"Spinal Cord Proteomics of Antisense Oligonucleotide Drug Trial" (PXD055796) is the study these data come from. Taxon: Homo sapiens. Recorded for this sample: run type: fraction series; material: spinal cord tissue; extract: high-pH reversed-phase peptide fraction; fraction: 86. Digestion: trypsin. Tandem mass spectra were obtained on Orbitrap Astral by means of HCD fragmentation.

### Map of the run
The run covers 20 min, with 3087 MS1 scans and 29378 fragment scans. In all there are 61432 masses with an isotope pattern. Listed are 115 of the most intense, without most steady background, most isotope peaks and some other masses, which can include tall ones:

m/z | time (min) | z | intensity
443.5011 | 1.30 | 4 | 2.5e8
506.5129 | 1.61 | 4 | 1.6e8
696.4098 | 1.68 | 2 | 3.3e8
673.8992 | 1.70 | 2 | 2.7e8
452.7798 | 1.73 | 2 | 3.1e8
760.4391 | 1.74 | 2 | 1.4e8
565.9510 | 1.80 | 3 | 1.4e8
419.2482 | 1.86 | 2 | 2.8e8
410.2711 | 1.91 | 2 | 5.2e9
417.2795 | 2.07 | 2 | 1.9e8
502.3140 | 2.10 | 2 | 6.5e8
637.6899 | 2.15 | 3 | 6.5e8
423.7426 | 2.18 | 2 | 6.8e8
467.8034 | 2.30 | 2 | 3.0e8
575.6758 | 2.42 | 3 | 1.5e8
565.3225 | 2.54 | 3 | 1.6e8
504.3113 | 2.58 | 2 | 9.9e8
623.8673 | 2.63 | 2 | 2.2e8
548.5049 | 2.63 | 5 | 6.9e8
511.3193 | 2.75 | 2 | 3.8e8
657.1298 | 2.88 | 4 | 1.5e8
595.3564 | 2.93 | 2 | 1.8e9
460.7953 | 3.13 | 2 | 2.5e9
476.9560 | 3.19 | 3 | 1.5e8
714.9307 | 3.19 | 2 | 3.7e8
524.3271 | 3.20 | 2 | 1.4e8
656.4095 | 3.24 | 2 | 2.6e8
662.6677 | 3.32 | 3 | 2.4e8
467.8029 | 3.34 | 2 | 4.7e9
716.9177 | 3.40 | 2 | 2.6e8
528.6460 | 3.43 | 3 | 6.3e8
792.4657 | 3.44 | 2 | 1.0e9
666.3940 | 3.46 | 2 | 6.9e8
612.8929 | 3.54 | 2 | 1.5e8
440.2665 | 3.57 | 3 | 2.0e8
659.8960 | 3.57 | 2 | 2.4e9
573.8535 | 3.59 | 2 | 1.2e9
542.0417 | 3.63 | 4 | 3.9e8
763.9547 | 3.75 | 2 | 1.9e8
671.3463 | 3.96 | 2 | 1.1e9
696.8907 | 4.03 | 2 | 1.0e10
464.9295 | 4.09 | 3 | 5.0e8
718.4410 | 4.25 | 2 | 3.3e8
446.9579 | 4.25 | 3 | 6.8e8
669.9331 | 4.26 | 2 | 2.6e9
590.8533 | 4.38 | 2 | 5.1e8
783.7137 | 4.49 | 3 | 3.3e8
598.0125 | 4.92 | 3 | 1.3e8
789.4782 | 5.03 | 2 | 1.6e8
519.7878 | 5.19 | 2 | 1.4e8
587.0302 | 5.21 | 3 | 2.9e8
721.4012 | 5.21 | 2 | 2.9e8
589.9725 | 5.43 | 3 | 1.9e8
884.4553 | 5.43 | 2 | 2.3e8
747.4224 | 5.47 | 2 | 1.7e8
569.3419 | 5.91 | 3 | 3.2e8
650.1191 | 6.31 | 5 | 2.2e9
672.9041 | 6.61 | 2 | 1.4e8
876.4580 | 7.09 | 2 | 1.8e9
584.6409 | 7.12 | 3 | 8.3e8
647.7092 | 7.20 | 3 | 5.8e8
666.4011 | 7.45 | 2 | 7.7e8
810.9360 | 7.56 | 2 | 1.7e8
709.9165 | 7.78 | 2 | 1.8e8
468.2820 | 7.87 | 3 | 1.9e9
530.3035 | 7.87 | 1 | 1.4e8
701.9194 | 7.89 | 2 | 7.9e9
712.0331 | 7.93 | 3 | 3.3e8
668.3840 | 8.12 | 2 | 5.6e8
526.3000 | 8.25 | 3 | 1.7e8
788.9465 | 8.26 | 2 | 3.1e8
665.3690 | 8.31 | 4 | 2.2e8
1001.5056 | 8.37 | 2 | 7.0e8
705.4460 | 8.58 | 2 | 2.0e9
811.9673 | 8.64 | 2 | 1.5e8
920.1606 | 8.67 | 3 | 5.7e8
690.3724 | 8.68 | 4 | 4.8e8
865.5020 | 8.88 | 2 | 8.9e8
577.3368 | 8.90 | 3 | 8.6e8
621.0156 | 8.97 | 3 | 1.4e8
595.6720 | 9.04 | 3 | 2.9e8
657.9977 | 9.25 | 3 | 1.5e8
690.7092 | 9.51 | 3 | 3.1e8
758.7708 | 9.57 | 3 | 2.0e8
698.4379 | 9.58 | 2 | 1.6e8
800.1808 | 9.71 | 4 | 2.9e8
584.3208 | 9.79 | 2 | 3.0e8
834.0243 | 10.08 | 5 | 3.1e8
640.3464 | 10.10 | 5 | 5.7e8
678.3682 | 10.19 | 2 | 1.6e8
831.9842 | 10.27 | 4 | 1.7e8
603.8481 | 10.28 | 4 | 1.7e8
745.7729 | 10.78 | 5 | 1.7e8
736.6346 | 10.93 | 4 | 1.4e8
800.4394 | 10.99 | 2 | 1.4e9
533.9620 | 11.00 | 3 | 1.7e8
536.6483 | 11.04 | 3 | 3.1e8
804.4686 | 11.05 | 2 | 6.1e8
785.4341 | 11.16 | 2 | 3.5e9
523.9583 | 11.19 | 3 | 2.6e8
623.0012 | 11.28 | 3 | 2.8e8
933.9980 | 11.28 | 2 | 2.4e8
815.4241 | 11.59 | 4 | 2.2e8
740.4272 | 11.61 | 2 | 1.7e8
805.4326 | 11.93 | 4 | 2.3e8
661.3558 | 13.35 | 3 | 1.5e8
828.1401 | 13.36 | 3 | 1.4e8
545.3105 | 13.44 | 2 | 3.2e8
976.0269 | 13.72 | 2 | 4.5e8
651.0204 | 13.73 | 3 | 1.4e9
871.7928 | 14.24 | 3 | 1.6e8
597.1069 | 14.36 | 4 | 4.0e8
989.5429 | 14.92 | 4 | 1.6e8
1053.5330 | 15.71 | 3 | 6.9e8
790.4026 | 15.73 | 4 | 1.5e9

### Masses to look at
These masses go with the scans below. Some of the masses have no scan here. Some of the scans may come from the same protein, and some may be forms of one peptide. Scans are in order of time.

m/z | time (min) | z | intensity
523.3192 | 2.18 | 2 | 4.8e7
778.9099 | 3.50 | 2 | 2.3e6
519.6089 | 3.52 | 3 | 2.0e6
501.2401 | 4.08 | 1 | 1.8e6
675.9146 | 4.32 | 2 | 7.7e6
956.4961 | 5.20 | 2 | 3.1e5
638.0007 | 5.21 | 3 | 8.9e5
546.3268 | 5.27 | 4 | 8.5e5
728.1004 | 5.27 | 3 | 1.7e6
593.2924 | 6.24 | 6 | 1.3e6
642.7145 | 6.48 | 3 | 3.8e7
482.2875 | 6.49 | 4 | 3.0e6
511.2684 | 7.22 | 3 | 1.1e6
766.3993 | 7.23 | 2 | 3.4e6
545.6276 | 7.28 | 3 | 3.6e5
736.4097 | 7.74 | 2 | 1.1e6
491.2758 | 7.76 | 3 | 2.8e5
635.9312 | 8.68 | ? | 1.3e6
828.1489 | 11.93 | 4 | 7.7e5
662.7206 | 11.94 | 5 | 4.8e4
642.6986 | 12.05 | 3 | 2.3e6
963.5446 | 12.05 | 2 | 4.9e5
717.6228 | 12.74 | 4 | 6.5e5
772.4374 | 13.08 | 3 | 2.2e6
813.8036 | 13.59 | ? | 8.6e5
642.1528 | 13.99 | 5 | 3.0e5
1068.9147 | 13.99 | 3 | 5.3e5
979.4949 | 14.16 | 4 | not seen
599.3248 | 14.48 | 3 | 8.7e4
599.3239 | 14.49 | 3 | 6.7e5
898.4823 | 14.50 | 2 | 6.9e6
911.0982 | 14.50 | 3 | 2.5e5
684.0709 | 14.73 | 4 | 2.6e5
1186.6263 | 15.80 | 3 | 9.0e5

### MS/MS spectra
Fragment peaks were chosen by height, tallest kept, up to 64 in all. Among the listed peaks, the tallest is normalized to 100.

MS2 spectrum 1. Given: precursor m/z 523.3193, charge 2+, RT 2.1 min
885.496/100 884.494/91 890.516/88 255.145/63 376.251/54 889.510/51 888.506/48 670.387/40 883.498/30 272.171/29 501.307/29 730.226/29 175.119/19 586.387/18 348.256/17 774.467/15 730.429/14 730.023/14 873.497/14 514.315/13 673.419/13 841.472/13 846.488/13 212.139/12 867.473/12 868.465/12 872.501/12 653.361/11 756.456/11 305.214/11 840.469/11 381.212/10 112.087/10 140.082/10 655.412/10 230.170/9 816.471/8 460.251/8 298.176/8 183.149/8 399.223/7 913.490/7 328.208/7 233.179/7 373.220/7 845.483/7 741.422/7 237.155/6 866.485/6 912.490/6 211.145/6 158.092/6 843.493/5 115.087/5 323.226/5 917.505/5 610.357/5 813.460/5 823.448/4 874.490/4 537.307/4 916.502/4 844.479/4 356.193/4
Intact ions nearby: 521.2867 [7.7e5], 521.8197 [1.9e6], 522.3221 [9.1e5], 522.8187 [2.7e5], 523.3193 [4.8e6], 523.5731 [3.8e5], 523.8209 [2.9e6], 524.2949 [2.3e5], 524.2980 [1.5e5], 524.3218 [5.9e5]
Fragment matches: 175.12 is y(1) +R | 272.17 is y(2) +P | 373.22 is y(3) +T | 460.25 is y(4) +S | 670.39 is y(6) +PL | 376.25 is b(1) +[TMTpro]-A | 586.39 is b(3) +PL | 673.42 is b(4) +S | 774.47 is b(5) +T | 158.09 is y(1)-NH3 | 255.15 is y(2)-NH3 | 356.19 is y(3)-NH3 | 653.36 is y(6)-NH3 | 655.41 is b(4)-H2O | 756.46 is b(5)-H2O | 348.26 is a(1) | 514.32 is parent-H2O²⁺ | 298.18 is int PLS | 399.22 is int PLST | 112.09 is immonium R-NH3 | 305.21 is tag ion
Rank 1: [TMTpro]-APLSTPR [0.99]
Source protein: NAD-dependent protein deacetylase sirtuin-2 (SIRT2, Q8IXJ6)

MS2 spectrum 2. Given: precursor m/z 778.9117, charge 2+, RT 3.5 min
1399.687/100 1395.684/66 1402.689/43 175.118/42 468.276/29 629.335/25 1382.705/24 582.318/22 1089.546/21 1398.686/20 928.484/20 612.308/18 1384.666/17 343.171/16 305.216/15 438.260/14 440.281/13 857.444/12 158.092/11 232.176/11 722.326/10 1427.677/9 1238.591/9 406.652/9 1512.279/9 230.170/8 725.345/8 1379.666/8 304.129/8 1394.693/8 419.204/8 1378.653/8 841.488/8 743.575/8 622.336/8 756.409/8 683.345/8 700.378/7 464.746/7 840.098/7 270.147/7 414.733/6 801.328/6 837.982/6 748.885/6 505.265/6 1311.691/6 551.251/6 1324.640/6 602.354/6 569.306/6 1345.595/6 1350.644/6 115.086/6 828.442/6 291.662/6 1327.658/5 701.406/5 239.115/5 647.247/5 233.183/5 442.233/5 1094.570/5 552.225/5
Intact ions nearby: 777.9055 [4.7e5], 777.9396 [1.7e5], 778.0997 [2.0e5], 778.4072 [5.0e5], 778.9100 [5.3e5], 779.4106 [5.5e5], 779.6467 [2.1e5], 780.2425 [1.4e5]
Fragment matches: 175.12 is y(1) +R | 629.34 is y(6) | 700.38 is y(7) +A | 828.44 is y(8) +Q | 1089.55 is y(10) +NF | 468.28 is b(1) +[TMTpro]-Y | 582.32 is b(2) +N | 857.44 is b(4) +FQ | 928.48 is b(5) +A | 1311.69 is b(9) | 1382.71 is b(10) +A | 158.09 is y(1)-NH3 | 343.17 is y(3)-NH3 | 612.31 is y(6)-NH3 | 683.35 is y(7)-NH3 | 440.28 is a(1) | 701.41 is a(3) | 270.15 is int PAT | 305.22 is tag ion
Rank 1: [TMTpro]-YNFQAPATNAR [0.99]
Source protein: Contactin-associated protein-like 2 (CNTNAP2, Q9UHC6)

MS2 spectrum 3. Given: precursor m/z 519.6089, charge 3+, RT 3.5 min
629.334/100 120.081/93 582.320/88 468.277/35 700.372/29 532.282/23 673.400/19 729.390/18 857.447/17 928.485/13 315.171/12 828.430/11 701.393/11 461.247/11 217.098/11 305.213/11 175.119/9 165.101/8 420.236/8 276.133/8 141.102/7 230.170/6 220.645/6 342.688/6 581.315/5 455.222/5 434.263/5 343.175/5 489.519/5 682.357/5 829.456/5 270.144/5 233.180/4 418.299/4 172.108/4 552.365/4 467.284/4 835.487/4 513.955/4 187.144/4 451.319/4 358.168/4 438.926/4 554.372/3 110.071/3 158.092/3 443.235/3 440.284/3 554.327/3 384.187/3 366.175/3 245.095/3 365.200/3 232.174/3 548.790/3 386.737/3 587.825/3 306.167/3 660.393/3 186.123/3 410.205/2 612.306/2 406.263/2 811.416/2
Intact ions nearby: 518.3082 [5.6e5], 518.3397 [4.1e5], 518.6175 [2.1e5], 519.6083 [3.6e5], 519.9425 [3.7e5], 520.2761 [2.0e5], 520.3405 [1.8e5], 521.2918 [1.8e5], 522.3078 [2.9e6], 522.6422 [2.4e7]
The same neutral mass as scan 2, in a different charge state and at about the same time. The peaks in common include scan 2's b(1), b(2), b(4), b(5), y(1), y(6), y(7) and y(8).
Fragment matches: 175.12 is y(1) +R | 461.25 is y(4) +TNA | 532.28 is y(5) +A | 629.33 is y(6) +P | 315.17 is y(6)²⁺ | 700.37 is y(7) +A | 828.43 is y(8) +Q | 468.28 is b(1) +[TMTpro]-Y | 582.32 is b(2) +N | 729.39 is b(3) +F | 857.45 is b(4) +Q | 928.49 is b(5) +A | 158.09 is y(1)-NH3 | 343.18 is y(3)-NH3 | 443.24 is y(4)-H2O | 612.31 is y(6)-NH3 | 306.17 is y(6)-H2O²⁺ | 682.36 is y(7)-H2O | 440.28 is a(1) | 554.33 is a(2) | 701.39 is a(3) | 829.46 is a(4) | 270.14 is int PAT | 276.13 is int FQ | 384.19 is int PATN | 455.22 is int PATNA | 120.08 is immonium F | 305.21 is tag ion
Rank 1: [TMTpro]-YNFQAPATNAR [0.99]
Source protein: Contactin-associated protein-like 2 (CNTNAP2, Q9UHC6)

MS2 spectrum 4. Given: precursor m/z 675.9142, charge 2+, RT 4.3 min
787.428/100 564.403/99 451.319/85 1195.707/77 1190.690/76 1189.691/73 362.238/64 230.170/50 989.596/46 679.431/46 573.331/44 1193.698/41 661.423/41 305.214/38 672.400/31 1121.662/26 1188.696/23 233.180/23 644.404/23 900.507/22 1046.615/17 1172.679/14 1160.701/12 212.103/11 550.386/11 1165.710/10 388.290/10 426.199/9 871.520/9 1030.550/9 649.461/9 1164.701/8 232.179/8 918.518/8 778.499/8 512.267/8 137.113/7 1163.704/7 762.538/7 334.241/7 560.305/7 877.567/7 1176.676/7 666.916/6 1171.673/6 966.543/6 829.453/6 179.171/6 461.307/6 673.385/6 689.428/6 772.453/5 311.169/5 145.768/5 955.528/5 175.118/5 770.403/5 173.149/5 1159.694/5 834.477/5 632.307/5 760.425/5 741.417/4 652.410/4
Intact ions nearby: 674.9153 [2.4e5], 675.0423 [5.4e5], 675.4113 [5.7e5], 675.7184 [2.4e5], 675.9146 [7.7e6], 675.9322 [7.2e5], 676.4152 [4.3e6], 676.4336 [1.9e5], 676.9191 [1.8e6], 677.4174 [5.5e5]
Fragment matches: 451.32 is y(1) +K[TMTpro] | 564.40 is y(2) +L | 679.43 is y(3) +D | 778.50 is y(4) +V | 989.60 is y(6) +PN | 362.24 is b(1) +[TMTpro]-G | 573.33 is b(3) +PN | 672.40 is b(4) +V | 787.43 is b(5) +D | 900.51 is b(6) +L | 661.42 is y(3)-H2O | 770.40 is b(5)-NH3 | 334.24 is a(1) | 644.40 is a(4) | 666.92 is parent-H2O²⁺ | 212.10 is int PN | 311.17 is int PNV | 426.20 is int PNVD | 305.21 is tag ion
Rank 1: [TMTpro]-GPNVDLK[TMTpro] [0.98]
Source protein: Protein AHNAK2 (AHNAK2, Q8IVF2)

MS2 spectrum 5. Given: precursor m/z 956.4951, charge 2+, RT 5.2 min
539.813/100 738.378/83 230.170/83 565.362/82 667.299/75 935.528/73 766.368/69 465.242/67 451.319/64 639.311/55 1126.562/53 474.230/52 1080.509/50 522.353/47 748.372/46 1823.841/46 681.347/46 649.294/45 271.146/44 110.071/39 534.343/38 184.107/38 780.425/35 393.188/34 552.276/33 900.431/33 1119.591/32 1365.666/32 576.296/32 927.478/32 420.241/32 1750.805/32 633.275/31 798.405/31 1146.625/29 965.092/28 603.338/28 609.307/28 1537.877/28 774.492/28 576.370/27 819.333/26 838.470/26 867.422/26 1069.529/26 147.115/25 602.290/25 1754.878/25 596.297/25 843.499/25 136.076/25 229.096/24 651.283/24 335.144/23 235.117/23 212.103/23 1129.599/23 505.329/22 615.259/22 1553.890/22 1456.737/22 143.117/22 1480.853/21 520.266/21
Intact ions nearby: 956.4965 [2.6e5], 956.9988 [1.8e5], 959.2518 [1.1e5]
Fragment matches: 451.32 is y(1) +K[TMTpro] | 565.36 is y(2) +N | 838.47 is y(4) +SW | 935.53 is y(5) +P | 1146.63 is y(7) +PN | 420.24 is b(1) +[TMTpro]-D | 667.30 is b(3) +C[Carbamidomethyl]S | 766.37 is b(4) +V | 1129.60 is y(7)-NH3 | 649.29 is b(3)-H2O | 552.28 is a(2) | 639.31 is a(3) | 738.38 is a(4)
Rank 1: [TMTpro]-DC[Carbamidomethyl]SVPNPSWNK[TMTpro] [0.99]
Source protein: Acyl-coenzyme A thioesterase THEM4 (THEM4, Q5T1C6)

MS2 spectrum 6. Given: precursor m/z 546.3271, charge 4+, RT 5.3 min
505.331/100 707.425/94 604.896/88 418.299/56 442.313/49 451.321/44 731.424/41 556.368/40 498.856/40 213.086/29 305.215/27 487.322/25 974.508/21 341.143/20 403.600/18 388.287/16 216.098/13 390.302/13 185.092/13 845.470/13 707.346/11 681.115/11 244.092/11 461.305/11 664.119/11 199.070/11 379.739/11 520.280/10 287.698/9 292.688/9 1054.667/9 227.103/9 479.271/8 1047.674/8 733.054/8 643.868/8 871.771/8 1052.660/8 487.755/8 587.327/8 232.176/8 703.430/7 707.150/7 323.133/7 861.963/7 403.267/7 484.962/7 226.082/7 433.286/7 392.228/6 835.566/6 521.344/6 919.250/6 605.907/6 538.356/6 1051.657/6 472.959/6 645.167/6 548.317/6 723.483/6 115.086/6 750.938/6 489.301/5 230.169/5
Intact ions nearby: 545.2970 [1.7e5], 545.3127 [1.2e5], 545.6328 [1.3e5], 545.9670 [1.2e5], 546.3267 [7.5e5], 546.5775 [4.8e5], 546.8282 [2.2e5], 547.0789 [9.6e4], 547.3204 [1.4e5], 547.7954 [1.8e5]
Fragment matches: 451.32 is y(1) +K[TMTpro] | 442.31 is y(2)²⁺ +K[TMTpro] | 498.86 is y(3)²⁺ +L | 556.37 is y(4)²⁺ +D | 604.90 is y(5)²⁺ +P | 403.60 is y(5)³⁺ | 418.30 is b(1) +[TMTpro]-L | 505.33 is b(2) +S | 731.42 is b(4) +PE | 845.47 is b(5) +N | 974.51 is b(6) +E | 487.32 is b(2)-H2O | 390.30 is a(1) | 703.43 is a(4) | 185.09 is int SP | 213.09 is int PD | 216.10 is int EN-CO | 226.08 is int EN-H2O | 227.10 is int PE | 244.09 is int EN | 323.13 is int PEN-H2O | 341.14 is int PEN | 305.22 is tag ion
Rank 1: [TMTpro]-LSPENEPDLK[TMTpro]K[TMTpro] [0.99]
Source protein: Ubiquitin-protein ligase E3C (UBE3C, Q15386)

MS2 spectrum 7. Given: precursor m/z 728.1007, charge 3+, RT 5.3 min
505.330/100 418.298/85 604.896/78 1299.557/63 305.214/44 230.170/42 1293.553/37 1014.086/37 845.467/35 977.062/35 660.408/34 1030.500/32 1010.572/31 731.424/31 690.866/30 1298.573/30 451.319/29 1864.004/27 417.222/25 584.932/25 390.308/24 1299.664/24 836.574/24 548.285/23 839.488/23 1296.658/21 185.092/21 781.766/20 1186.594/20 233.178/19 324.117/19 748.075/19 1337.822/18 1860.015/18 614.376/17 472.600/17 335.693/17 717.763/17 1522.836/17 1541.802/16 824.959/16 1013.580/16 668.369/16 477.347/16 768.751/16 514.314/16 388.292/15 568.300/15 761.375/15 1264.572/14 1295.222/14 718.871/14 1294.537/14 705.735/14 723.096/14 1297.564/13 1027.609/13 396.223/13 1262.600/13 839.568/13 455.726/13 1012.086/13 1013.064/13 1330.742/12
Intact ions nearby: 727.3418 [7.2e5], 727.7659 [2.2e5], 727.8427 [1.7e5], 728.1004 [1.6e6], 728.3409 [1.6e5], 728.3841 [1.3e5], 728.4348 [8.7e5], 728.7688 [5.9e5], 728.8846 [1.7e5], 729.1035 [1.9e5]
Same neutral mass as scan 6, in a different charge state and at about the same time. Recurring here: that scan's b(1), b(2), b(4), b(5), y(1) and y(5)²⁺.
Fragment matches: 451.32 is y(1) +K[TMTpro] | 604.90 is y(5)²⁺ | 1337.82 is y(6) +E | 839.49 is y(9)²⁺ +PEN | 418.30 is b(1) +[TMTpro]-L | 505.33 is b(2) +S | 731.42 is b(4) +PE | 845.47 is b(5) +N | 1186.59 is b(8) +EPD | 1299.66 is b(9) +L | 660.41 is y(6)-H2O²⁺ | 305.21 is tag ion
Rank 1: [TMTpro]-LSPENEPDLK[TMTpro]K[TMTpro] [0.99]
Source protein: Ubiquitin-protein ligase E3C (UBE3C, Q15386)

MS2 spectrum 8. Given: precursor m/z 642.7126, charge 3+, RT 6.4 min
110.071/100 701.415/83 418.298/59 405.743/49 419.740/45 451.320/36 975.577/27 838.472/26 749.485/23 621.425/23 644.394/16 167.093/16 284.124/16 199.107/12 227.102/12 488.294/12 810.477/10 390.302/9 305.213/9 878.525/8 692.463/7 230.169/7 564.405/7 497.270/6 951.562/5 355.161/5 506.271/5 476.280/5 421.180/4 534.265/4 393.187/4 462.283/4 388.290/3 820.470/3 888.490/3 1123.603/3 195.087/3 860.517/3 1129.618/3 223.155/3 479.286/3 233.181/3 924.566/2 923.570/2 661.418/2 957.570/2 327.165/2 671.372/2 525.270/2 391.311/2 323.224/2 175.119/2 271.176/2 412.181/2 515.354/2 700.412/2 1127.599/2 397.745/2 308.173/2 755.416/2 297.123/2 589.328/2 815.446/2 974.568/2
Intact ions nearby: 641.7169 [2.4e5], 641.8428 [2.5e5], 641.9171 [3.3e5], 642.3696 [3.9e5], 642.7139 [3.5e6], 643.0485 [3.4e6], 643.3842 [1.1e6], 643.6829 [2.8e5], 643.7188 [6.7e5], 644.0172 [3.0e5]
Fragment matches: 451.32 is y(1) +K[TMTpro] | 564.41 is y(2) +L | 621.43 is y(3) +G | 692.46 is y(4) +A | 749.49 is y(5) +G | 878.53 is y(6) +E | 975.58 is y(7) +P | 488.29 is y(7)²⁺ | 418.30 is b(1) +[TMTpro]-L | 515.35 is b(2) +P | 644.39 is b(3) +E | 701.42 is b(4) +G | 838.47 is b(5) +H | 419.74 is b(5)²⁺ | 951.56 is b(6) +L | 476.28 is b(6)²⁺ | 589.33 is b(8)²⁺ +PE | 860.52 is y(6)-H2O | 957.57 is y(7)-H2O | 479.29 is y(7)-H2O²⁺ | 820.47 is b(5)-H2O | 390.30 is a(1) | 810.48 is a(5) | 167.09 is int GH-CO | 195.09 is int GH | 199.11 is int PE-CO | 227.10 is int PE | 284.12 is int PEG | 308.17 is int GHL | 355.16 is int PEGA | 412.18 is int PEGAG | 421.18 is int PEGH | 525.27 is int PEGAGL | 534.27 is int PEGHL | 110.07 is immonium H | 305.21 is tag ion
Rank 1: [TMTpro]-LPEGHLPEGAGLK[TMTpro] [0.99]
Source protein: Protein AHNAK2 (AHNAK2, Q8IVF2)

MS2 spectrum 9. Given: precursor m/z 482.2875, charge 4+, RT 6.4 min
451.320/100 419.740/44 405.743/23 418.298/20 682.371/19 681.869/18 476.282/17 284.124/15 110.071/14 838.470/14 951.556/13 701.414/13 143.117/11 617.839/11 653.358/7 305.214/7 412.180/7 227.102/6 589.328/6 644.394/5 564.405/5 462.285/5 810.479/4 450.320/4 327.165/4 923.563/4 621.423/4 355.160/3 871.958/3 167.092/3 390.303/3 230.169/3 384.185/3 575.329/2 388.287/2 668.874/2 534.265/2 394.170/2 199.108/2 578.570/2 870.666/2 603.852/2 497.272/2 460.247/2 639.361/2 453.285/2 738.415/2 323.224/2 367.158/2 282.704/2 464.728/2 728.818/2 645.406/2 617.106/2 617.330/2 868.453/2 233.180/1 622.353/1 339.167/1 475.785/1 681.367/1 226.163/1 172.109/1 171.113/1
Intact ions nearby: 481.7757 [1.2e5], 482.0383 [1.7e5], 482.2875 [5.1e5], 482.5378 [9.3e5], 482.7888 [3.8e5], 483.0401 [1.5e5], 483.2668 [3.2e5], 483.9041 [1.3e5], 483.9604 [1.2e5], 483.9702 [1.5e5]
The same neutral mass as scan 8, in a different charge state and at about the same time. The peaks in common include scan 8's b(5), b(5)²⁺, b(6), b(6)²⁺, b(8)²⁺, y(1), y(2) and y(3).
Fragment matches: 451.32 is y(1) +K[TMTpro] | 226.16 is y(1)²⁺ | 564.41 is y(2) +L | 282.70 is y(2)²⁺ | 621.42 is y(3) +G | 418.30 is b(1) +[TMTpro]-L | 644.39 is b(3) +PE | 701.41 is b(4) +G | 838.47 is b(5) +H | 419.74 is b(5)²⁺ | 951.56 is b(6) +L | 476.28 is b(6)²⁺ | 589.33 is b(8)²⁺ +PE | 617.84 is b(9)²⁺ +G | 653.36 is b(10)²⁺ +A | 681.87 is b(11)²⁺ +G | 738.42 is b(12)²⁺ +L | 390.30 is a(1) | 810.48 is a(5) | 923.56 is a(6) | 143.12 is int GL-CO | 171.11 is int GL | 199.11 is int PE-CO | 227.10 is int PE | 284.12 is int PEG | 355.16 is int PEGA | 412.18 is int PEGAG | 534.27 is int PEGHL | 110.07 is immonium H | 305.21 is tag ion | 682.37 is b(11)²⁺+i
Rank 1: [TMTpro]-LPEGHLPEGAGLK[TMTpro] [0.99]
Source protein: Protein AHNAK2 (AHNAK2, Q8IVF2)

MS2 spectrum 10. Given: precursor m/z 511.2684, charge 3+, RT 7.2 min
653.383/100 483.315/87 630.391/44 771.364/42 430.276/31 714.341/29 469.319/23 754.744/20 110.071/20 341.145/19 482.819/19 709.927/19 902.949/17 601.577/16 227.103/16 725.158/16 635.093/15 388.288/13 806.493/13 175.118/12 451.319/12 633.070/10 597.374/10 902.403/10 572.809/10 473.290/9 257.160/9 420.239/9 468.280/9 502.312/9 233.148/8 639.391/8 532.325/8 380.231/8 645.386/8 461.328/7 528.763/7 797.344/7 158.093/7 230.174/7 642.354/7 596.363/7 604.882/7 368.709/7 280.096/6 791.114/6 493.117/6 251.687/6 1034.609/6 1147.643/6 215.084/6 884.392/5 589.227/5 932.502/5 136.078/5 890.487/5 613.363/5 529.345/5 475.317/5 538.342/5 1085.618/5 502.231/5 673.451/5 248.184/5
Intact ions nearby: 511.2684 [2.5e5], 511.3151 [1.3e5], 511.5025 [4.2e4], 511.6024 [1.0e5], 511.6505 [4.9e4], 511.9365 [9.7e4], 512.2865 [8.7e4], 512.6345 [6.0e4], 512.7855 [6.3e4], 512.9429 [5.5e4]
Fragment matches: 175.12 is y(1) +R | 430.28 is y(4) +GVV | 529.35 is y(5) +V | 630.39 is y(6) +T | 468.28 is b(1) +[TMTpro]-Y | 714.34 is b(3) +MD | 771.36 is b(4) +G | 902.40 is b(5) +M | 158.09 is y(1)-NH3 | 257.16 is y(2)-NH3 | 613.36 is y(6)-NH3 | 884.39 is b(5)-H2O
Rank 1: [TMTpro]-YMDGMTVGVVR [0.99]
Source protein: Fibulin-1 (FBLN1, P23142)

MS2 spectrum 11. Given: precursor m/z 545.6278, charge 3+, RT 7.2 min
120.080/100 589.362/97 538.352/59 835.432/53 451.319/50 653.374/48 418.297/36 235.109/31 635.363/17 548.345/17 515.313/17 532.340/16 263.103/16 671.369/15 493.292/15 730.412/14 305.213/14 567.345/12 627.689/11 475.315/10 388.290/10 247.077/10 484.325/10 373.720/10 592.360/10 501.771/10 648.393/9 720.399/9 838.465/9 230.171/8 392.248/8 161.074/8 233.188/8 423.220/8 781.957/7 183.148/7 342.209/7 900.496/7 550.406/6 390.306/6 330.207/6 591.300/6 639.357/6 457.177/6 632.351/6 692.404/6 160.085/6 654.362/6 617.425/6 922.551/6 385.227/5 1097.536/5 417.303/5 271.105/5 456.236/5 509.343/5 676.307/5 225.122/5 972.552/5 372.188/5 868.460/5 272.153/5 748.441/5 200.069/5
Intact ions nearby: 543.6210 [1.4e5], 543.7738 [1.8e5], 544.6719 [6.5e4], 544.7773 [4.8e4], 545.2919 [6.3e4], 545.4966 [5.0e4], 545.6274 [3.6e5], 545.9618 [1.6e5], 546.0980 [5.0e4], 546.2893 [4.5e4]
Fragment matches: 451.32 is y(1) +K[TMTpro] | 538.35 is y(2) +S | 653.37 is y(3) +D | 418.30 is b(1) +[TMTpro]-L | 475.32 is b(2) +G | 532.34 is b(3) +G | 589.36 is b(4) +G | 720.40 is b(5) +M | 835.43 is b(6) +D | 1097.54 is b(8) +FD | 635.36 is y(3)-H2O | 390.31 is a(1) | 692.40 is a(5) | 235.11 is int DF-CO | 263.10 is int DF | 120.08 is immonium F | 305.21 is tag ion
Rank 1: [TMTpro]-LGGGMDFDSK[TMTpro] [0.99]
Source protein: NAD-dependent protein deacetylase sirtuin-2 (SIRT2, Q8IXJ6)

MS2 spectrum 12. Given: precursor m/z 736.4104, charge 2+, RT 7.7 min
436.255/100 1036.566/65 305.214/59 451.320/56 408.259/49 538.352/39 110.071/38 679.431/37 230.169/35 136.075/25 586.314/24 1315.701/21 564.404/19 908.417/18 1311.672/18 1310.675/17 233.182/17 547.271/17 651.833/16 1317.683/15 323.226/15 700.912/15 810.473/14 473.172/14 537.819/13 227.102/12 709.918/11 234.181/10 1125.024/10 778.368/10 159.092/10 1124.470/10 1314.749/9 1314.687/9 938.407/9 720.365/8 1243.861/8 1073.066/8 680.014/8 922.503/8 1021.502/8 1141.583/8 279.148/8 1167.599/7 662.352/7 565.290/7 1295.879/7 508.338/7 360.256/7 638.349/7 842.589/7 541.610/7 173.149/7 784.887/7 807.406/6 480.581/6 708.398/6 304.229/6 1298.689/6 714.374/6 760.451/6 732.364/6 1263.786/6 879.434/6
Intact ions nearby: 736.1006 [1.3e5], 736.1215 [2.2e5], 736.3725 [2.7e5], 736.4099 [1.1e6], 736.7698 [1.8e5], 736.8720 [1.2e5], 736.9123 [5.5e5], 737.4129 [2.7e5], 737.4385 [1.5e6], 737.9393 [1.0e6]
Fragment matches: 451.32 is y(1) +K[TMTpro] | 564.40 is y(2) +L | 679.43 is y(3) +D | 810.47 is y(4) +M | 1036.57 is y(6) +PE | 436.26 is b(1) +[TMTpro]-M | 662.35 is b(3) +PE | 908.42 is b(5) +MD | 1021.50 is b(6) +L | 408.26 is a(1) | 473.17 is int PEMD | 305.21 is tag ion
Rank 1: [TMTpro]-MPEMDLK[TMTpro] [0.95]
Source protein: Protein AHNAK2 (AHNAK2, Q8IVF2)

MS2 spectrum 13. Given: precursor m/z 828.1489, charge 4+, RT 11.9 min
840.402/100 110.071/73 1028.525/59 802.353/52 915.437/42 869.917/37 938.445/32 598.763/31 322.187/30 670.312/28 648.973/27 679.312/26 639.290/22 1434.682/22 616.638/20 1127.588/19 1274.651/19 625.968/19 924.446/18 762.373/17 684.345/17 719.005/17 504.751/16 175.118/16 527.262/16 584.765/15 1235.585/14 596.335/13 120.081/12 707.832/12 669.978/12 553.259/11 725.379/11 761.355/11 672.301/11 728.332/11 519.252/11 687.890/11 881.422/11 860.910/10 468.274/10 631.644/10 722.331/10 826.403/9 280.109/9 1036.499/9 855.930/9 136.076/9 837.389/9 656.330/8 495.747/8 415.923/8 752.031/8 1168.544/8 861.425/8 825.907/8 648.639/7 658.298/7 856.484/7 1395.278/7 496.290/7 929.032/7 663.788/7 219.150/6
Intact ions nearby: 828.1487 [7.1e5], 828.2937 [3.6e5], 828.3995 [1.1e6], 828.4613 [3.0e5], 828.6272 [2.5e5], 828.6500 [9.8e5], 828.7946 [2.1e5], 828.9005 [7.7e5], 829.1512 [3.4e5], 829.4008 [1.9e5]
Fragment matches: 175.12 is y(1) +R | 322.19 is y(2) +F | 639.29 is y(5) +GME | 802.35 is y(6) +Y | 915.44 is y(7) +L | 1028.53 is y(8) +I | 1127.59 is y(9) +V | 1274.65 is y(10) +F | 1434.68 is y(11) +C[Carbamidomethyl] | 719.01 is y(17)³⁺ | 1235.59 is y(20)²⁺ +PAF | 468.27 is b(1) +[TMTpro]-Y | 596.34 is b(2) +Q | 725.38 is b(3) +E | 840.40 is b(4) +D | 656.33 is b(8)²⁺ | 762.37 is b(10)²⁺ +PD | 826.40 is b(11)²⁺ +Q | 869.92 is b(12)²⁺ +S | 938.45 is b(13)²⁺ +H | 625.97 is b(13)³⁺ | 679.31 is b(14)³⁺ +C[Carbamidomethyl] | 728.33 is b(15)³⁺ +F | 761.36 is b(16)³⁺ +V | 860.91 is b(12)-H2O²⁺ | 684.35 is int PAFRPD | 110.07 is immonium H | 120.08 is immonium F | 136.08 is immonium Y
Rank 1: [TMTpro]-YQEDPAFRPDQSHC[Carbamidomethyl]FVILYGMEFR [0.99]
Source protein: 1-phosphatidylinositol 4,5-bisphosphate phosphodiesterase gamma-1 (PLCG1, P19174)

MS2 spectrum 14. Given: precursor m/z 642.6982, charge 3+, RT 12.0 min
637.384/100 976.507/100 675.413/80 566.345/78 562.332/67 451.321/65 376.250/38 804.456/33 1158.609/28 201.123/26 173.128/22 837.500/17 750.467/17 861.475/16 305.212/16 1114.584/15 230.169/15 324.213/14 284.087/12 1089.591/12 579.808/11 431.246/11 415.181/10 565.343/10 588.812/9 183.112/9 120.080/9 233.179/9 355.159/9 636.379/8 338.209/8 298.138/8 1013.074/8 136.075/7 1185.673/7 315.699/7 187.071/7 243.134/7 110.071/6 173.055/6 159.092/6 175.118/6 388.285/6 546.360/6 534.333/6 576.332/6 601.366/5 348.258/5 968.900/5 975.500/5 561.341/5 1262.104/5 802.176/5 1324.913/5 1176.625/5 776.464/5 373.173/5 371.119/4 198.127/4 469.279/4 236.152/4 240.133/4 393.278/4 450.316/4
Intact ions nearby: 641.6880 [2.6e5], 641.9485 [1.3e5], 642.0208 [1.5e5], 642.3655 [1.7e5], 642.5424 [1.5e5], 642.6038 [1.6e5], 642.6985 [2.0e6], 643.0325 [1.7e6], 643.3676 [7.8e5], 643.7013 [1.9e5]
Fragment matches: 451.32 is y(1) +K[TMTpro] | 566.35 is y(2) +D | 637.38 is y(3) +A | 750.47 is y(4) +L | 837.50 is y(5) +S | 376.25 is b(1) +[TMTpro]-A | 562.33 is b(2) +W | 675.41 is b(3) +L | 804.46 is b(4) +E | 861.48 is b(5) +G | 976.51 is b(6) +D | 1089.59 is b(7) +L | 1176.63 is b(8) +S | 1158.61 is b(8)-H2O | 348.26 is a(1) | 534.33 is a(2) | 776.46 is a(4) | 173.06 is int GD | 173.13 is int LS-CO | 183.11 is int LS-H2O | 187.07 is int EG | 201.12 is int LS | 243.13 is int LE | 373.17 is int GDLS | 415.18 is int LEGD | 159.09 is immonium W | 305.21 is tag ion
Rank 1: [TMTpro]-AWLEGDLSLADK[TMTpro] [0.99]
Source protein: Protein AHNAK2 (AHNAK2, Q8IVF2)

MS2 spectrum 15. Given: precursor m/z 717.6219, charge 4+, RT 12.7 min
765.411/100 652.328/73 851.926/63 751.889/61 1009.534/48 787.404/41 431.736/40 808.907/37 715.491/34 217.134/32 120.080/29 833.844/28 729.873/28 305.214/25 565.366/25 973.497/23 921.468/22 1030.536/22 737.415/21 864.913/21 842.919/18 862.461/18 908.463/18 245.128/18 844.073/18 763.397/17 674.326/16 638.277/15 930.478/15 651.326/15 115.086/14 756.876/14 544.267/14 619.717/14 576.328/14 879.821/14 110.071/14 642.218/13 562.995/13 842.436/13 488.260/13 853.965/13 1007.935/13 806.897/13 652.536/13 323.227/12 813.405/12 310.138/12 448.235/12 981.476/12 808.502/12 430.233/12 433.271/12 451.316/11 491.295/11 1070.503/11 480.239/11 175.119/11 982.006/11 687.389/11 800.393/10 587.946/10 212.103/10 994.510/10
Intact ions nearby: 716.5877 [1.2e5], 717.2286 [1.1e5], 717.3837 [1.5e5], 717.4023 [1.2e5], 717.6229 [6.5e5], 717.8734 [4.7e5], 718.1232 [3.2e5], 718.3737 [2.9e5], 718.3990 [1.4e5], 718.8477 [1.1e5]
Fragment matches: 175.12 is y(1) +R | 448.24 is y(3) +LC[Carbamidomethyl] | 674.33 is y(5) +PE | 480.24 is y(7)²⁺ +ER | 544.27 is y(9)²⁺ +AG | 729.87 is y(12)²⁺ +TLR[Deamidated] | 808.91 is y(14)²⁺ +AS | 652.33 is b(3) +[TMTpro]-TMD | 765.41 is b(4) +L | 862.46 is b(5) +P | 1009.53 is b(6) +F | 813.41 is y(6)-NH3 | 1070.50 is y(9)-NH3 | 800.39 is y(14)-NH3²⁺ | 864.91 is y(15)-NH3²⁺ | 921.47 is y(16)-NH3²⁺ | 994.51 is y(17)-H2O²⁺ | 737.42 is a(4) | 120.08 is immonium F | 305.21 is tag ion
Rank 1: [TMTpro]-TMDLPFLEASTLR[Deamidated]AGERPELC[Carbamidomethyl]R [0.80]
Source protein: 1-phosphatidylinositol 4,5-bisphosphate phosphodiesterase gamma-1 (PLCG1, P19174), if the peptide is right

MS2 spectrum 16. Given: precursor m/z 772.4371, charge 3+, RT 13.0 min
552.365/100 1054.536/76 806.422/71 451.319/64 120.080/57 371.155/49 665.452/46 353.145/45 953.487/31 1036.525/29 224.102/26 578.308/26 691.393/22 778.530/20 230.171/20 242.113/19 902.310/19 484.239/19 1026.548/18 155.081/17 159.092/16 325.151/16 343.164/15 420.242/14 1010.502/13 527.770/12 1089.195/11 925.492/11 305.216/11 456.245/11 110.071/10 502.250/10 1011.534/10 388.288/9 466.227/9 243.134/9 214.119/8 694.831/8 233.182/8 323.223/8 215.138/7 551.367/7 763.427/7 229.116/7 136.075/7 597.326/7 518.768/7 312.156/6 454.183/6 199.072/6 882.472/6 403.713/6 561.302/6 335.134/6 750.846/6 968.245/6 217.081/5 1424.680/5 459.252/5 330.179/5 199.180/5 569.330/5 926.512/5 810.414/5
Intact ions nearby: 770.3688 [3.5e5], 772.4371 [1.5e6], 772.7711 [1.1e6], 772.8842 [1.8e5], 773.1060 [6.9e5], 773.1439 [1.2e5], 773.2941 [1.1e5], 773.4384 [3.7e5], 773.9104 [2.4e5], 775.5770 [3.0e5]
Fragment matches: 451.32 is y(1) +K[TMTpro] | 552.37 is y(2) +T | 665.45 is y(3) +I | 778.53 is y(4) +L | 420.24 is b(1) +[TMTpro]-D | 578.31 is b(3) +GT | 691.39 is b(4) +I | 806.42 is b(5) +D | 953.49 is b(6) +F | 1054.54 is b(7) +T | 1424.68 is b(11) | 459.25 is b(2)-H2O | 1036.53 is b(7)-H2O | 925.49 is a(6) | 155.08 is int PG | 199.07 is int SE-H2O | 215.14 is int TI | 217.08 is int SE | 224.10 is int PGS-H2O | 229.12 is int ID | 242.11 is int PGS | 243.13 is int EL | 371.16 is int PGSE | 484.24 is int PGSEL | 597.33 is int PGSELL | 120.08 is immonium F | 305.22 is tag ion
Rank 1: [TMTpro]-DGTIDFTPGSELLITK[TMTpro] [0.99]
Source protein: Unconventional myosin-Ic (MYO1C, O00159)

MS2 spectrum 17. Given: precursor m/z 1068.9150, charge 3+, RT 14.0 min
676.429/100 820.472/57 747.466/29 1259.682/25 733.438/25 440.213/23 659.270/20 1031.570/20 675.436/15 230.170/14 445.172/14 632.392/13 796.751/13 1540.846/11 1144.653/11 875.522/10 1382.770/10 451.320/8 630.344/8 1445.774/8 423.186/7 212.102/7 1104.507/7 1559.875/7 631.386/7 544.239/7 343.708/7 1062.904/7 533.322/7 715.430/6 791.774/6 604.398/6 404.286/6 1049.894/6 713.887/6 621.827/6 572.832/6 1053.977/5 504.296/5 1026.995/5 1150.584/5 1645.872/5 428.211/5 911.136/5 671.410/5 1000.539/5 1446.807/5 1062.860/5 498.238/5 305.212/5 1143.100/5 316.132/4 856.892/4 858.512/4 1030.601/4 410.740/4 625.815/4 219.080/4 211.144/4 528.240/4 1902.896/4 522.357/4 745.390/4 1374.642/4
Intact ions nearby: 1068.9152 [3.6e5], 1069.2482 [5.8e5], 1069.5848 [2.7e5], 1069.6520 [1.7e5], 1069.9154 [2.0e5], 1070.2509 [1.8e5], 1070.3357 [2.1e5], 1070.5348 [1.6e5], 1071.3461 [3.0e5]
Fragment matches: 451.32 is y(1) +K[TMTpro] | 522.36 is y(2) +A | 676.43 is y(4) +PG | 747.47 is y(5) +A | 875.52 is y(6) +Q | 404.29 is b(1) +[TMTpro]-V | 533.32 is b(2) +E | 632.39 is b(3) +V | 733.44 is b(4) +T | 820.47 is b(5) +S | 1031.57 is b(7) +PN | 1144.65 is b(8) +L | 1259.68 is b(9) +D | 1445.77 is b(11) +VS | 858.51 is y(6)-NH3 | 715.43 is b(4)-H2O | 1540.85 is b(12)-H2O | 604.40 is a(3) | 1062.90 is parent-H2O³⁺ | 211.14 is int LP | 212.10 is int PN | 219.08 is int SM | 316.13 is int PSM | 428.21 is int DIQA | 440.21 is int PNLD | 445.17 is int PSME | 544.24 is int PSMEV | 659.27 is int PSMEVD | 305.21 is tag ion
Rank 1: [TMTpro]-VEVTSPNLDVSLPSMEVDIQAPGAK[TMTpro] [0.99]
Source protein: Protein AHNAK2 (AHNAK2, Q8IVF2)

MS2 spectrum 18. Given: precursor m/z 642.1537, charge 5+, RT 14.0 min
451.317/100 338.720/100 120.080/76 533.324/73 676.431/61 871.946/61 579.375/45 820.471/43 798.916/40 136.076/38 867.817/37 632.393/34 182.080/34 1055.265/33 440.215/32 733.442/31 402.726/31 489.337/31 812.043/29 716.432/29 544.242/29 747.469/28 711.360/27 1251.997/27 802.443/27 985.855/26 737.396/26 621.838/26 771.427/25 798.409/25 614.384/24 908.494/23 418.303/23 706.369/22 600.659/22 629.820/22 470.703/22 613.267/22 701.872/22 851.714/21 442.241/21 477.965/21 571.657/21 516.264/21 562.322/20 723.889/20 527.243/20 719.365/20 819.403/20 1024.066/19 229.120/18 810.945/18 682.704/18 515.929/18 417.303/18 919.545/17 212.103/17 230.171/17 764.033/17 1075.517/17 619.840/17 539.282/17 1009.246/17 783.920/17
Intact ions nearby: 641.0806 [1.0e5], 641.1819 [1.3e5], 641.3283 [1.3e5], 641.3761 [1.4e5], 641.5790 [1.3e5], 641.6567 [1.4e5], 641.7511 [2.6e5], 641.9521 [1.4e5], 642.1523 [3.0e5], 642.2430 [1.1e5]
Fragment matches: 451.32 is y(1) +K[TMTpro] | 579.38 is y(3) +GA | 676.43 is y(4) +P | 338.72 is y(4)²⁺ | 747.47 is y(5) +A | 533.32 is b(2) +[TMTpro]-VE | 632.39 is b(3) +V | 733.44 is b(4) +T | 820.47 is b(5) +S | 614.38 is b(3)-H2O | 440.22 is int PNLD | 539.28 is int PNLDV | 544.24 is int PSMEV
Rank 1: [TMTpro]-VEVTSPNLDVSLPSMEVDIQAPGAK[TMTpro] isolated at M+2 [0.90]
Source protein: Protein AHNAK2 (AHNAK2, Q8IVF2)

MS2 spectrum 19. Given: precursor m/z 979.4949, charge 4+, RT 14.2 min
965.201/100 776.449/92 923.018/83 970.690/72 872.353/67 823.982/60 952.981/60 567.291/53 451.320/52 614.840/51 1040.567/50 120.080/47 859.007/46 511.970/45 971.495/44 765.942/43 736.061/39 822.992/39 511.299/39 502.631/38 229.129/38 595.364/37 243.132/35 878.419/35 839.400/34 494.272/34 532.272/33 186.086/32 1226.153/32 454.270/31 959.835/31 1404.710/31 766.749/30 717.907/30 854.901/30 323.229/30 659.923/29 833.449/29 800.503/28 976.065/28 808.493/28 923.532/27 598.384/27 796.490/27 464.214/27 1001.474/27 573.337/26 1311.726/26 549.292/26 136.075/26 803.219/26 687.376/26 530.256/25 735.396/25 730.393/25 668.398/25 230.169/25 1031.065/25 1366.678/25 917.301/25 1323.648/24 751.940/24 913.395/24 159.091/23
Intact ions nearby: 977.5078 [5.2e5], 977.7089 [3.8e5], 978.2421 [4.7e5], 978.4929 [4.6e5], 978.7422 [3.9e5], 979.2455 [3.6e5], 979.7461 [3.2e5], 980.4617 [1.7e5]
Fragment matches: 451.32 is y(1) +K[TMTpro] | 598.38 is y(2) +F | 796.49 is y(4) +PT | 776.45 is b(5) | 120.08 is immonium F | 136.08 is immonium Y
Rank 1: [TMTpro]-IGTAEPDYGALYEGRN[Deamidated]PGFYVEANPMPTFK[TMTpro] isolated at M+1 [0.40]; else [TMTpro]-IGTAEPDYGALYEGRNPGFYVEAN[Deamidated]PMPTFK[TMTpro] isolated at M+1 [0.20]
Source protein: 1-phosphatidylinositol 4,5-bisphosphate phosphodiesterase gamma-1 (PLCG1, P19174), if the peptide is right

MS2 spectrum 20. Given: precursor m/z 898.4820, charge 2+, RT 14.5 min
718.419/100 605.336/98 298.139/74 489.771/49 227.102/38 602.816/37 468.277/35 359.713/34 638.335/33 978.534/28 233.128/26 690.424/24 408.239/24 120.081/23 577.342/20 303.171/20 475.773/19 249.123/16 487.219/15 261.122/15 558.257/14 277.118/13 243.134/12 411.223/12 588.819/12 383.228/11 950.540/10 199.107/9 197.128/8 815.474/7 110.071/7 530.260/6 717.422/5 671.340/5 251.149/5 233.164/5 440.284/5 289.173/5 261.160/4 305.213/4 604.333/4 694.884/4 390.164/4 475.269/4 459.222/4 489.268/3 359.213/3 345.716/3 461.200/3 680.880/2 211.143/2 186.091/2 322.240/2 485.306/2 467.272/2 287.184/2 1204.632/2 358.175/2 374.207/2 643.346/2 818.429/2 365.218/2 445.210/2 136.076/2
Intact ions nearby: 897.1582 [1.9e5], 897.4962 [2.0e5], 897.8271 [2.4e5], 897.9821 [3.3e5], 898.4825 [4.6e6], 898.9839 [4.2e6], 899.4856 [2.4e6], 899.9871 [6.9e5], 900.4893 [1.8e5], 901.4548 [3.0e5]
Fragment matches: 818.43 is y(7) | 468.28 is b(1) +[TMTpro]-Y | 605.34 is b(2) +H | 718.42 is b(3) +L | 815.47 is b(4) +P | 978.53 is b(5) +Y | 1204.63 is b(7) +PE | 602.82 is b(7)²⁺ | 638.34 is b(8)²⁺ +A | 694.88 is b(9)²⁺ +I | 243.13 is y(2)-H2O | 440.28 is a(1) | 577.34 is a(2) | 690.42 is a(3) | 950.54 is a(5) | 199.11 is int PE-CO | 211.14 is int LP | 227.10 is int PE | 233.13 is int PY-CO | 233.16 is int IF-CO | 249.12 is int FE-CO | 251.15 is int HL | 261.12 is int PY | 261.16 is int IF | 277.12 is int FE | 298.14 is int PEA | 358.18 is int PYP | 374.21 is int LPY | 390.16 is int YPE | 411.22 is int PEAI | 461.20 is int YPEA | 487.22 is int PYPE | 558.26 is int PYPEA | 671.34 is int PYPEAI | 110.07 is immonium H | 120.08 is immonium F | 136.08 is immonium Y | 305.21 is tag ion
Rank 1: [TMTpro]-YHLPYPEAIFEI [0.99]
Source protein: NAD-dependent protein deacetylase sirtuin-2 (SIRT2, Q8IXJ6)

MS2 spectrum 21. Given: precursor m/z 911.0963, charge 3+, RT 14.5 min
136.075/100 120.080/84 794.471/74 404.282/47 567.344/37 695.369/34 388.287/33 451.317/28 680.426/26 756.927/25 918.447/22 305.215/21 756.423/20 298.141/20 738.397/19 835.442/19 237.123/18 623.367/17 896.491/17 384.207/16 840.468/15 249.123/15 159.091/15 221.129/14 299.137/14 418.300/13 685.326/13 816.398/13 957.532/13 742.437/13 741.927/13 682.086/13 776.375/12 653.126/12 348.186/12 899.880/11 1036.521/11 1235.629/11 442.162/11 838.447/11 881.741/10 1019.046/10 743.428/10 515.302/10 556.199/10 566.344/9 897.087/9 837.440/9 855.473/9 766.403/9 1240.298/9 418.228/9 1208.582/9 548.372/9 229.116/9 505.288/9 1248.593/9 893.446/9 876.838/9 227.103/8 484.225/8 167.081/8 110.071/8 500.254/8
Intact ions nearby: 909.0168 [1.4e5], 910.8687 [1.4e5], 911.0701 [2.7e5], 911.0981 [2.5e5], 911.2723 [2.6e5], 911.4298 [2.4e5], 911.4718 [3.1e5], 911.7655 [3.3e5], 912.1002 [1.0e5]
Fragment matches: 237.12 is y(2) +FA | 404.28 is b(1) +[TMTpro]-V | 567.34 is b(2) +Y | 680.43 is b(3) +I | 794.47 is b(4) +N | 957.53 is b(5) +Y | 1235.63 is b(7) +YD | 442.16 is int YYD | 556.20 is int NYYD | 120.08 is immonium F | 136.08 is immonium Y | 159.09 is immonium W | 305.22 is tag ion
Rank 1: [TMTpro]-VYINYYDMNAANVGWNNSTFA [0.90]
Source protein: Macrophage migration inhibitory factor (MIF, P14174)

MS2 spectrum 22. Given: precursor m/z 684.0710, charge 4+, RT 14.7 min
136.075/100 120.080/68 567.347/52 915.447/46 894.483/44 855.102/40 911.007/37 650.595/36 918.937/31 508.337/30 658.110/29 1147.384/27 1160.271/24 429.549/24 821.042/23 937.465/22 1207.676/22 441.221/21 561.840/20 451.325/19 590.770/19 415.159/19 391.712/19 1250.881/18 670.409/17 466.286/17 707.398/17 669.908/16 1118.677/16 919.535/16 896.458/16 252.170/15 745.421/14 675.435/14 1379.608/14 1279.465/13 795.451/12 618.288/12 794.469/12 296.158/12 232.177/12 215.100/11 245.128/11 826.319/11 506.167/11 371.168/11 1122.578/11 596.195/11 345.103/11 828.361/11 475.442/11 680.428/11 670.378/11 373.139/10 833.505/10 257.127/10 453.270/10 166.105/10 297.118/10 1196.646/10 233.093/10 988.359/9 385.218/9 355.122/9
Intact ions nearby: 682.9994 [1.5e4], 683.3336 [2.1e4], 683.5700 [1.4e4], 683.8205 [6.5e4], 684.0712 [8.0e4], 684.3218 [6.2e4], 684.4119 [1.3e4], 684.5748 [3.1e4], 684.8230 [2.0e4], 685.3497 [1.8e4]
Fragment matches: nothing assigned
Rank 1: none found

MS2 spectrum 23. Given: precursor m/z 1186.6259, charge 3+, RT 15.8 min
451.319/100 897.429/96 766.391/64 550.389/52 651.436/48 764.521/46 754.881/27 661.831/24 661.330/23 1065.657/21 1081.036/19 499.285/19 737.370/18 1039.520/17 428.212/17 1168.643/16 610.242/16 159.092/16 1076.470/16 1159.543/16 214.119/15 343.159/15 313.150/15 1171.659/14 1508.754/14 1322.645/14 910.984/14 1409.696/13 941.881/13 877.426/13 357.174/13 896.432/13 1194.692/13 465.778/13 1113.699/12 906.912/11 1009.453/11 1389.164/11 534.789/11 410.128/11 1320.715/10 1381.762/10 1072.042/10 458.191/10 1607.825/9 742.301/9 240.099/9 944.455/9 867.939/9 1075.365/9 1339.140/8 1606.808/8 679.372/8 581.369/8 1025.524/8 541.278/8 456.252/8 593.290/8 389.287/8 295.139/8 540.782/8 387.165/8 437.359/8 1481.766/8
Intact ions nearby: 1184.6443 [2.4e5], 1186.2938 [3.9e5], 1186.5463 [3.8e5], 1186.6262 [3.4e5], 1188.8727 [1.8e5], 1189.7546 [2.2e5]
Fragment matches: 451.32 is y(1) +K[TMTpro] | 550.39 is y(2) +V | 651.44 is y(3) +T | 764.52 is y(4) +L | 1065.66 is y(7) +DSV | 1194.69 is y(8) +E | 766.39 is b(5) | 897.43 is b(6) +M | 1322.65 is b(10) | 1409.70 is b(11) +S | 1508.75 is b(12) +V | 1607.83 is b(13) +V | 214.12 is int VN | 295.14 is int PSQ-H2O | 313.15 is int PSQ | 343.16 is int VDQ | 428.21 is int VNVD | 159.09 is immonium W
Rank 1: [TMTpro]-ASSTDMPSQISVVNVDQLWEDSVLTVK[TMTpro] isolated at M+1 [0.85]
Source protein: Protein AHNAK2 (AHNAK2, Q8IVF2)

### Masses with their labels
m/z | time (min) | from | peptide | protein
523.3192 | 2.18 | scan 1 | [TMTpro]-APLSTPR | SIRT2
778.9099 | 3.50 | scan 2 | [TMTpro]-YNFQAPATNAR | CNTNAP2
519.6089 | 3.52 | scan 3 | [TMTpro]-YNFQAPATNAR | CNTNAP2
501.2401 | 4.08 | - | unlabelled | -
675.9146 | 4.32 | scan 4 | [TMTpro]-GPNVDLK[TMTpro] | AHNAK2
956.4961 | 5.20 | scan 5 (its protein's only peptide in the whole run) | [TMTpro]-DC[Carbamidomethyl]SVPNPSWNK[TMTpro] | THEM4 (rests on one peptide)
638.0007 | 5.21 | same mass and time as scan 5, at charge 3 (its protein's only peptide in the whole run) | [TMTpro]-DC[Carbamidomethyl]SVPNPSWNK[TMTpro] | THEM4 (rests on one peptide)
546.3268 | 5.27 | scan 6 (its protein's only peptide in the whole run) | [TMTpro]-LSPENEPDLK[TMTpro]K[TMTpro] | UBE3C (rests on one peptide)
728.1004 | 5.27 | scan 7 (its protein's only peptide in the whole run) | [TMTpro]-LSPENEPDLK[TMTpro]K[TMTpro] | UBE3C (rests on one peptide)
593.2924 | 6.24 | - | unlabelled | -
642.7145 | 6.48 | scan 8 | [TMTpro]-LPEGHLPEGAGLK[TMTpro] | AHNAK2
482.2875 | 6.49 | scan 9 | [TMTpro]-LPEGHLPEGAGLK[TMTpro] | AHNAK2
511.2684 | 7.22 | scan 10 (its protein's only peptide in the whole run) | [TMTpro]-YMDGMTVGVVR | FBLN1 (rests on one peptide)
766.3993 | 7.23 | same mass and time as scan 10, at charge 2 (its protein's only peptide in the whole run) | [TMTpro]-YMDGMTVGVVR | FBLN1 (rests on one peptide)
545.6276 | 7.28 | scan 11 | [TMTpro]-LGGGMDFDSK[TMTpro] | SIRT2
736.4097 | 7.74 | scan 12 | [TMTpro]-MPEMDLK[TMTpro] | AHNAK2
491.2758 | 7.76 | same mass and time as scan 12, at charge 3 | [TMTpro]-MPEMDLK[TMTpro] | AHNAK2
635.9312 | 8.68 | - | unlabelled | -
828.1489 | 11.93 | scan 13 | [TMTpro]-YQEDPAFRPDQSHC[Carbamidomethyl]FVILYGMEFR | PLCG1
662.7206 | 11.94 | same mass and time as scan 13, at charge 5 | [TMTpro]-YQEDPAFRPDQSHC[Carbamidomethyl]FVILYGMEFR | PLCG1
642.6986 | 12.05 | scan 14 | [TMTpro]-AWLEGDLSLADK[TMTpro] | AHNAK2
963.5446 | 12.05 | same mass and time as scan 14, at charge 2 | [TMTpro]-AWLEGDLSLADK[TMTpro] | AHNAK2
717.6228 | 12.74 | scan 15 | [TMTpro]-TMDLPFLEASTLR[Deamidated]AGERPELC[Carbamidomethyl]R (uncertain) | PLCG1, if the peptide is right
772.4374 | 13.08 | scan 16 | [TMTpro]-DGTIDFTPGSELLITK[TMTpro] | MYO1C
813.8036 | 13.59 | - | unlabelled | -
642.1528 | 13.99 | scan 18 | [TMTpro]-VEVTSPNLDVSLPSMEVDIQAPGAK[TMTpro] isolated at M+2 | AHNAK2
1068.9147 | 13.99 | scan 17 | [TMTpro]-VEVTSPNLDVSLPSMEVDIQAPGAK[TMTpro] | AHNAK2
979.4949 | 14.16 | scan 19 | [TMTpro]-IGTAEPDYGALYEGRN[Deamidated]PGFYVEANPMPTFK[TMTpro] isolated at M+1 (only a guess) | PLCG1, if the peptide is right
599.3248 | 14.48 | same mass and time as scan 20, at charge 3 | [TMTpro]-YHLPYPEAIFEI | SIRT2
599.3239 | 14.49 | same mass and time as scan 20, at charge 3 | [TMTpro]-YHLPYPEAIFEI | SIRT2
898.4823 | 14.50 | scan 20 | [TMTpro]-YHLPYPEAIFEI | SIRT2
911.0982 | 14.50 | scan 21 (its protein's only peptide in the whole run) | [TMTpro]-VYINYYDMNAANVGWNNSTFA | MIF (rests on one peptide)
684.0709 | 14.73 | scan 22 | unlabelled | -
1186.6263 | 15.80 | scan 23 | [TMTpro]-ASSTDMPSQISVVNVDQLWEDSVLTVK[TMTpro] isolated at M+1 | AHNAK2

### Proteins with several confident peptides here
- Scans 1, 11 and 20: 3 peptides of NAD-dependent protein deacetylase sirtuin-2 (SIRT2, Q8IXJ6). These scans cover residues 110-121, 276-282 and 303-312 of its 389 residues.
- Scans 4, 8, 9, 12, 14, 17, 18 and 23: 6 peptides of Protein AHNAK2 (AHNAK2, Q8IVF2). These scans cover residues 978-989, 1066-1078, 2576-2582, 2755-2761, 4415-4439 and 5359-5385 of its 5795 residues.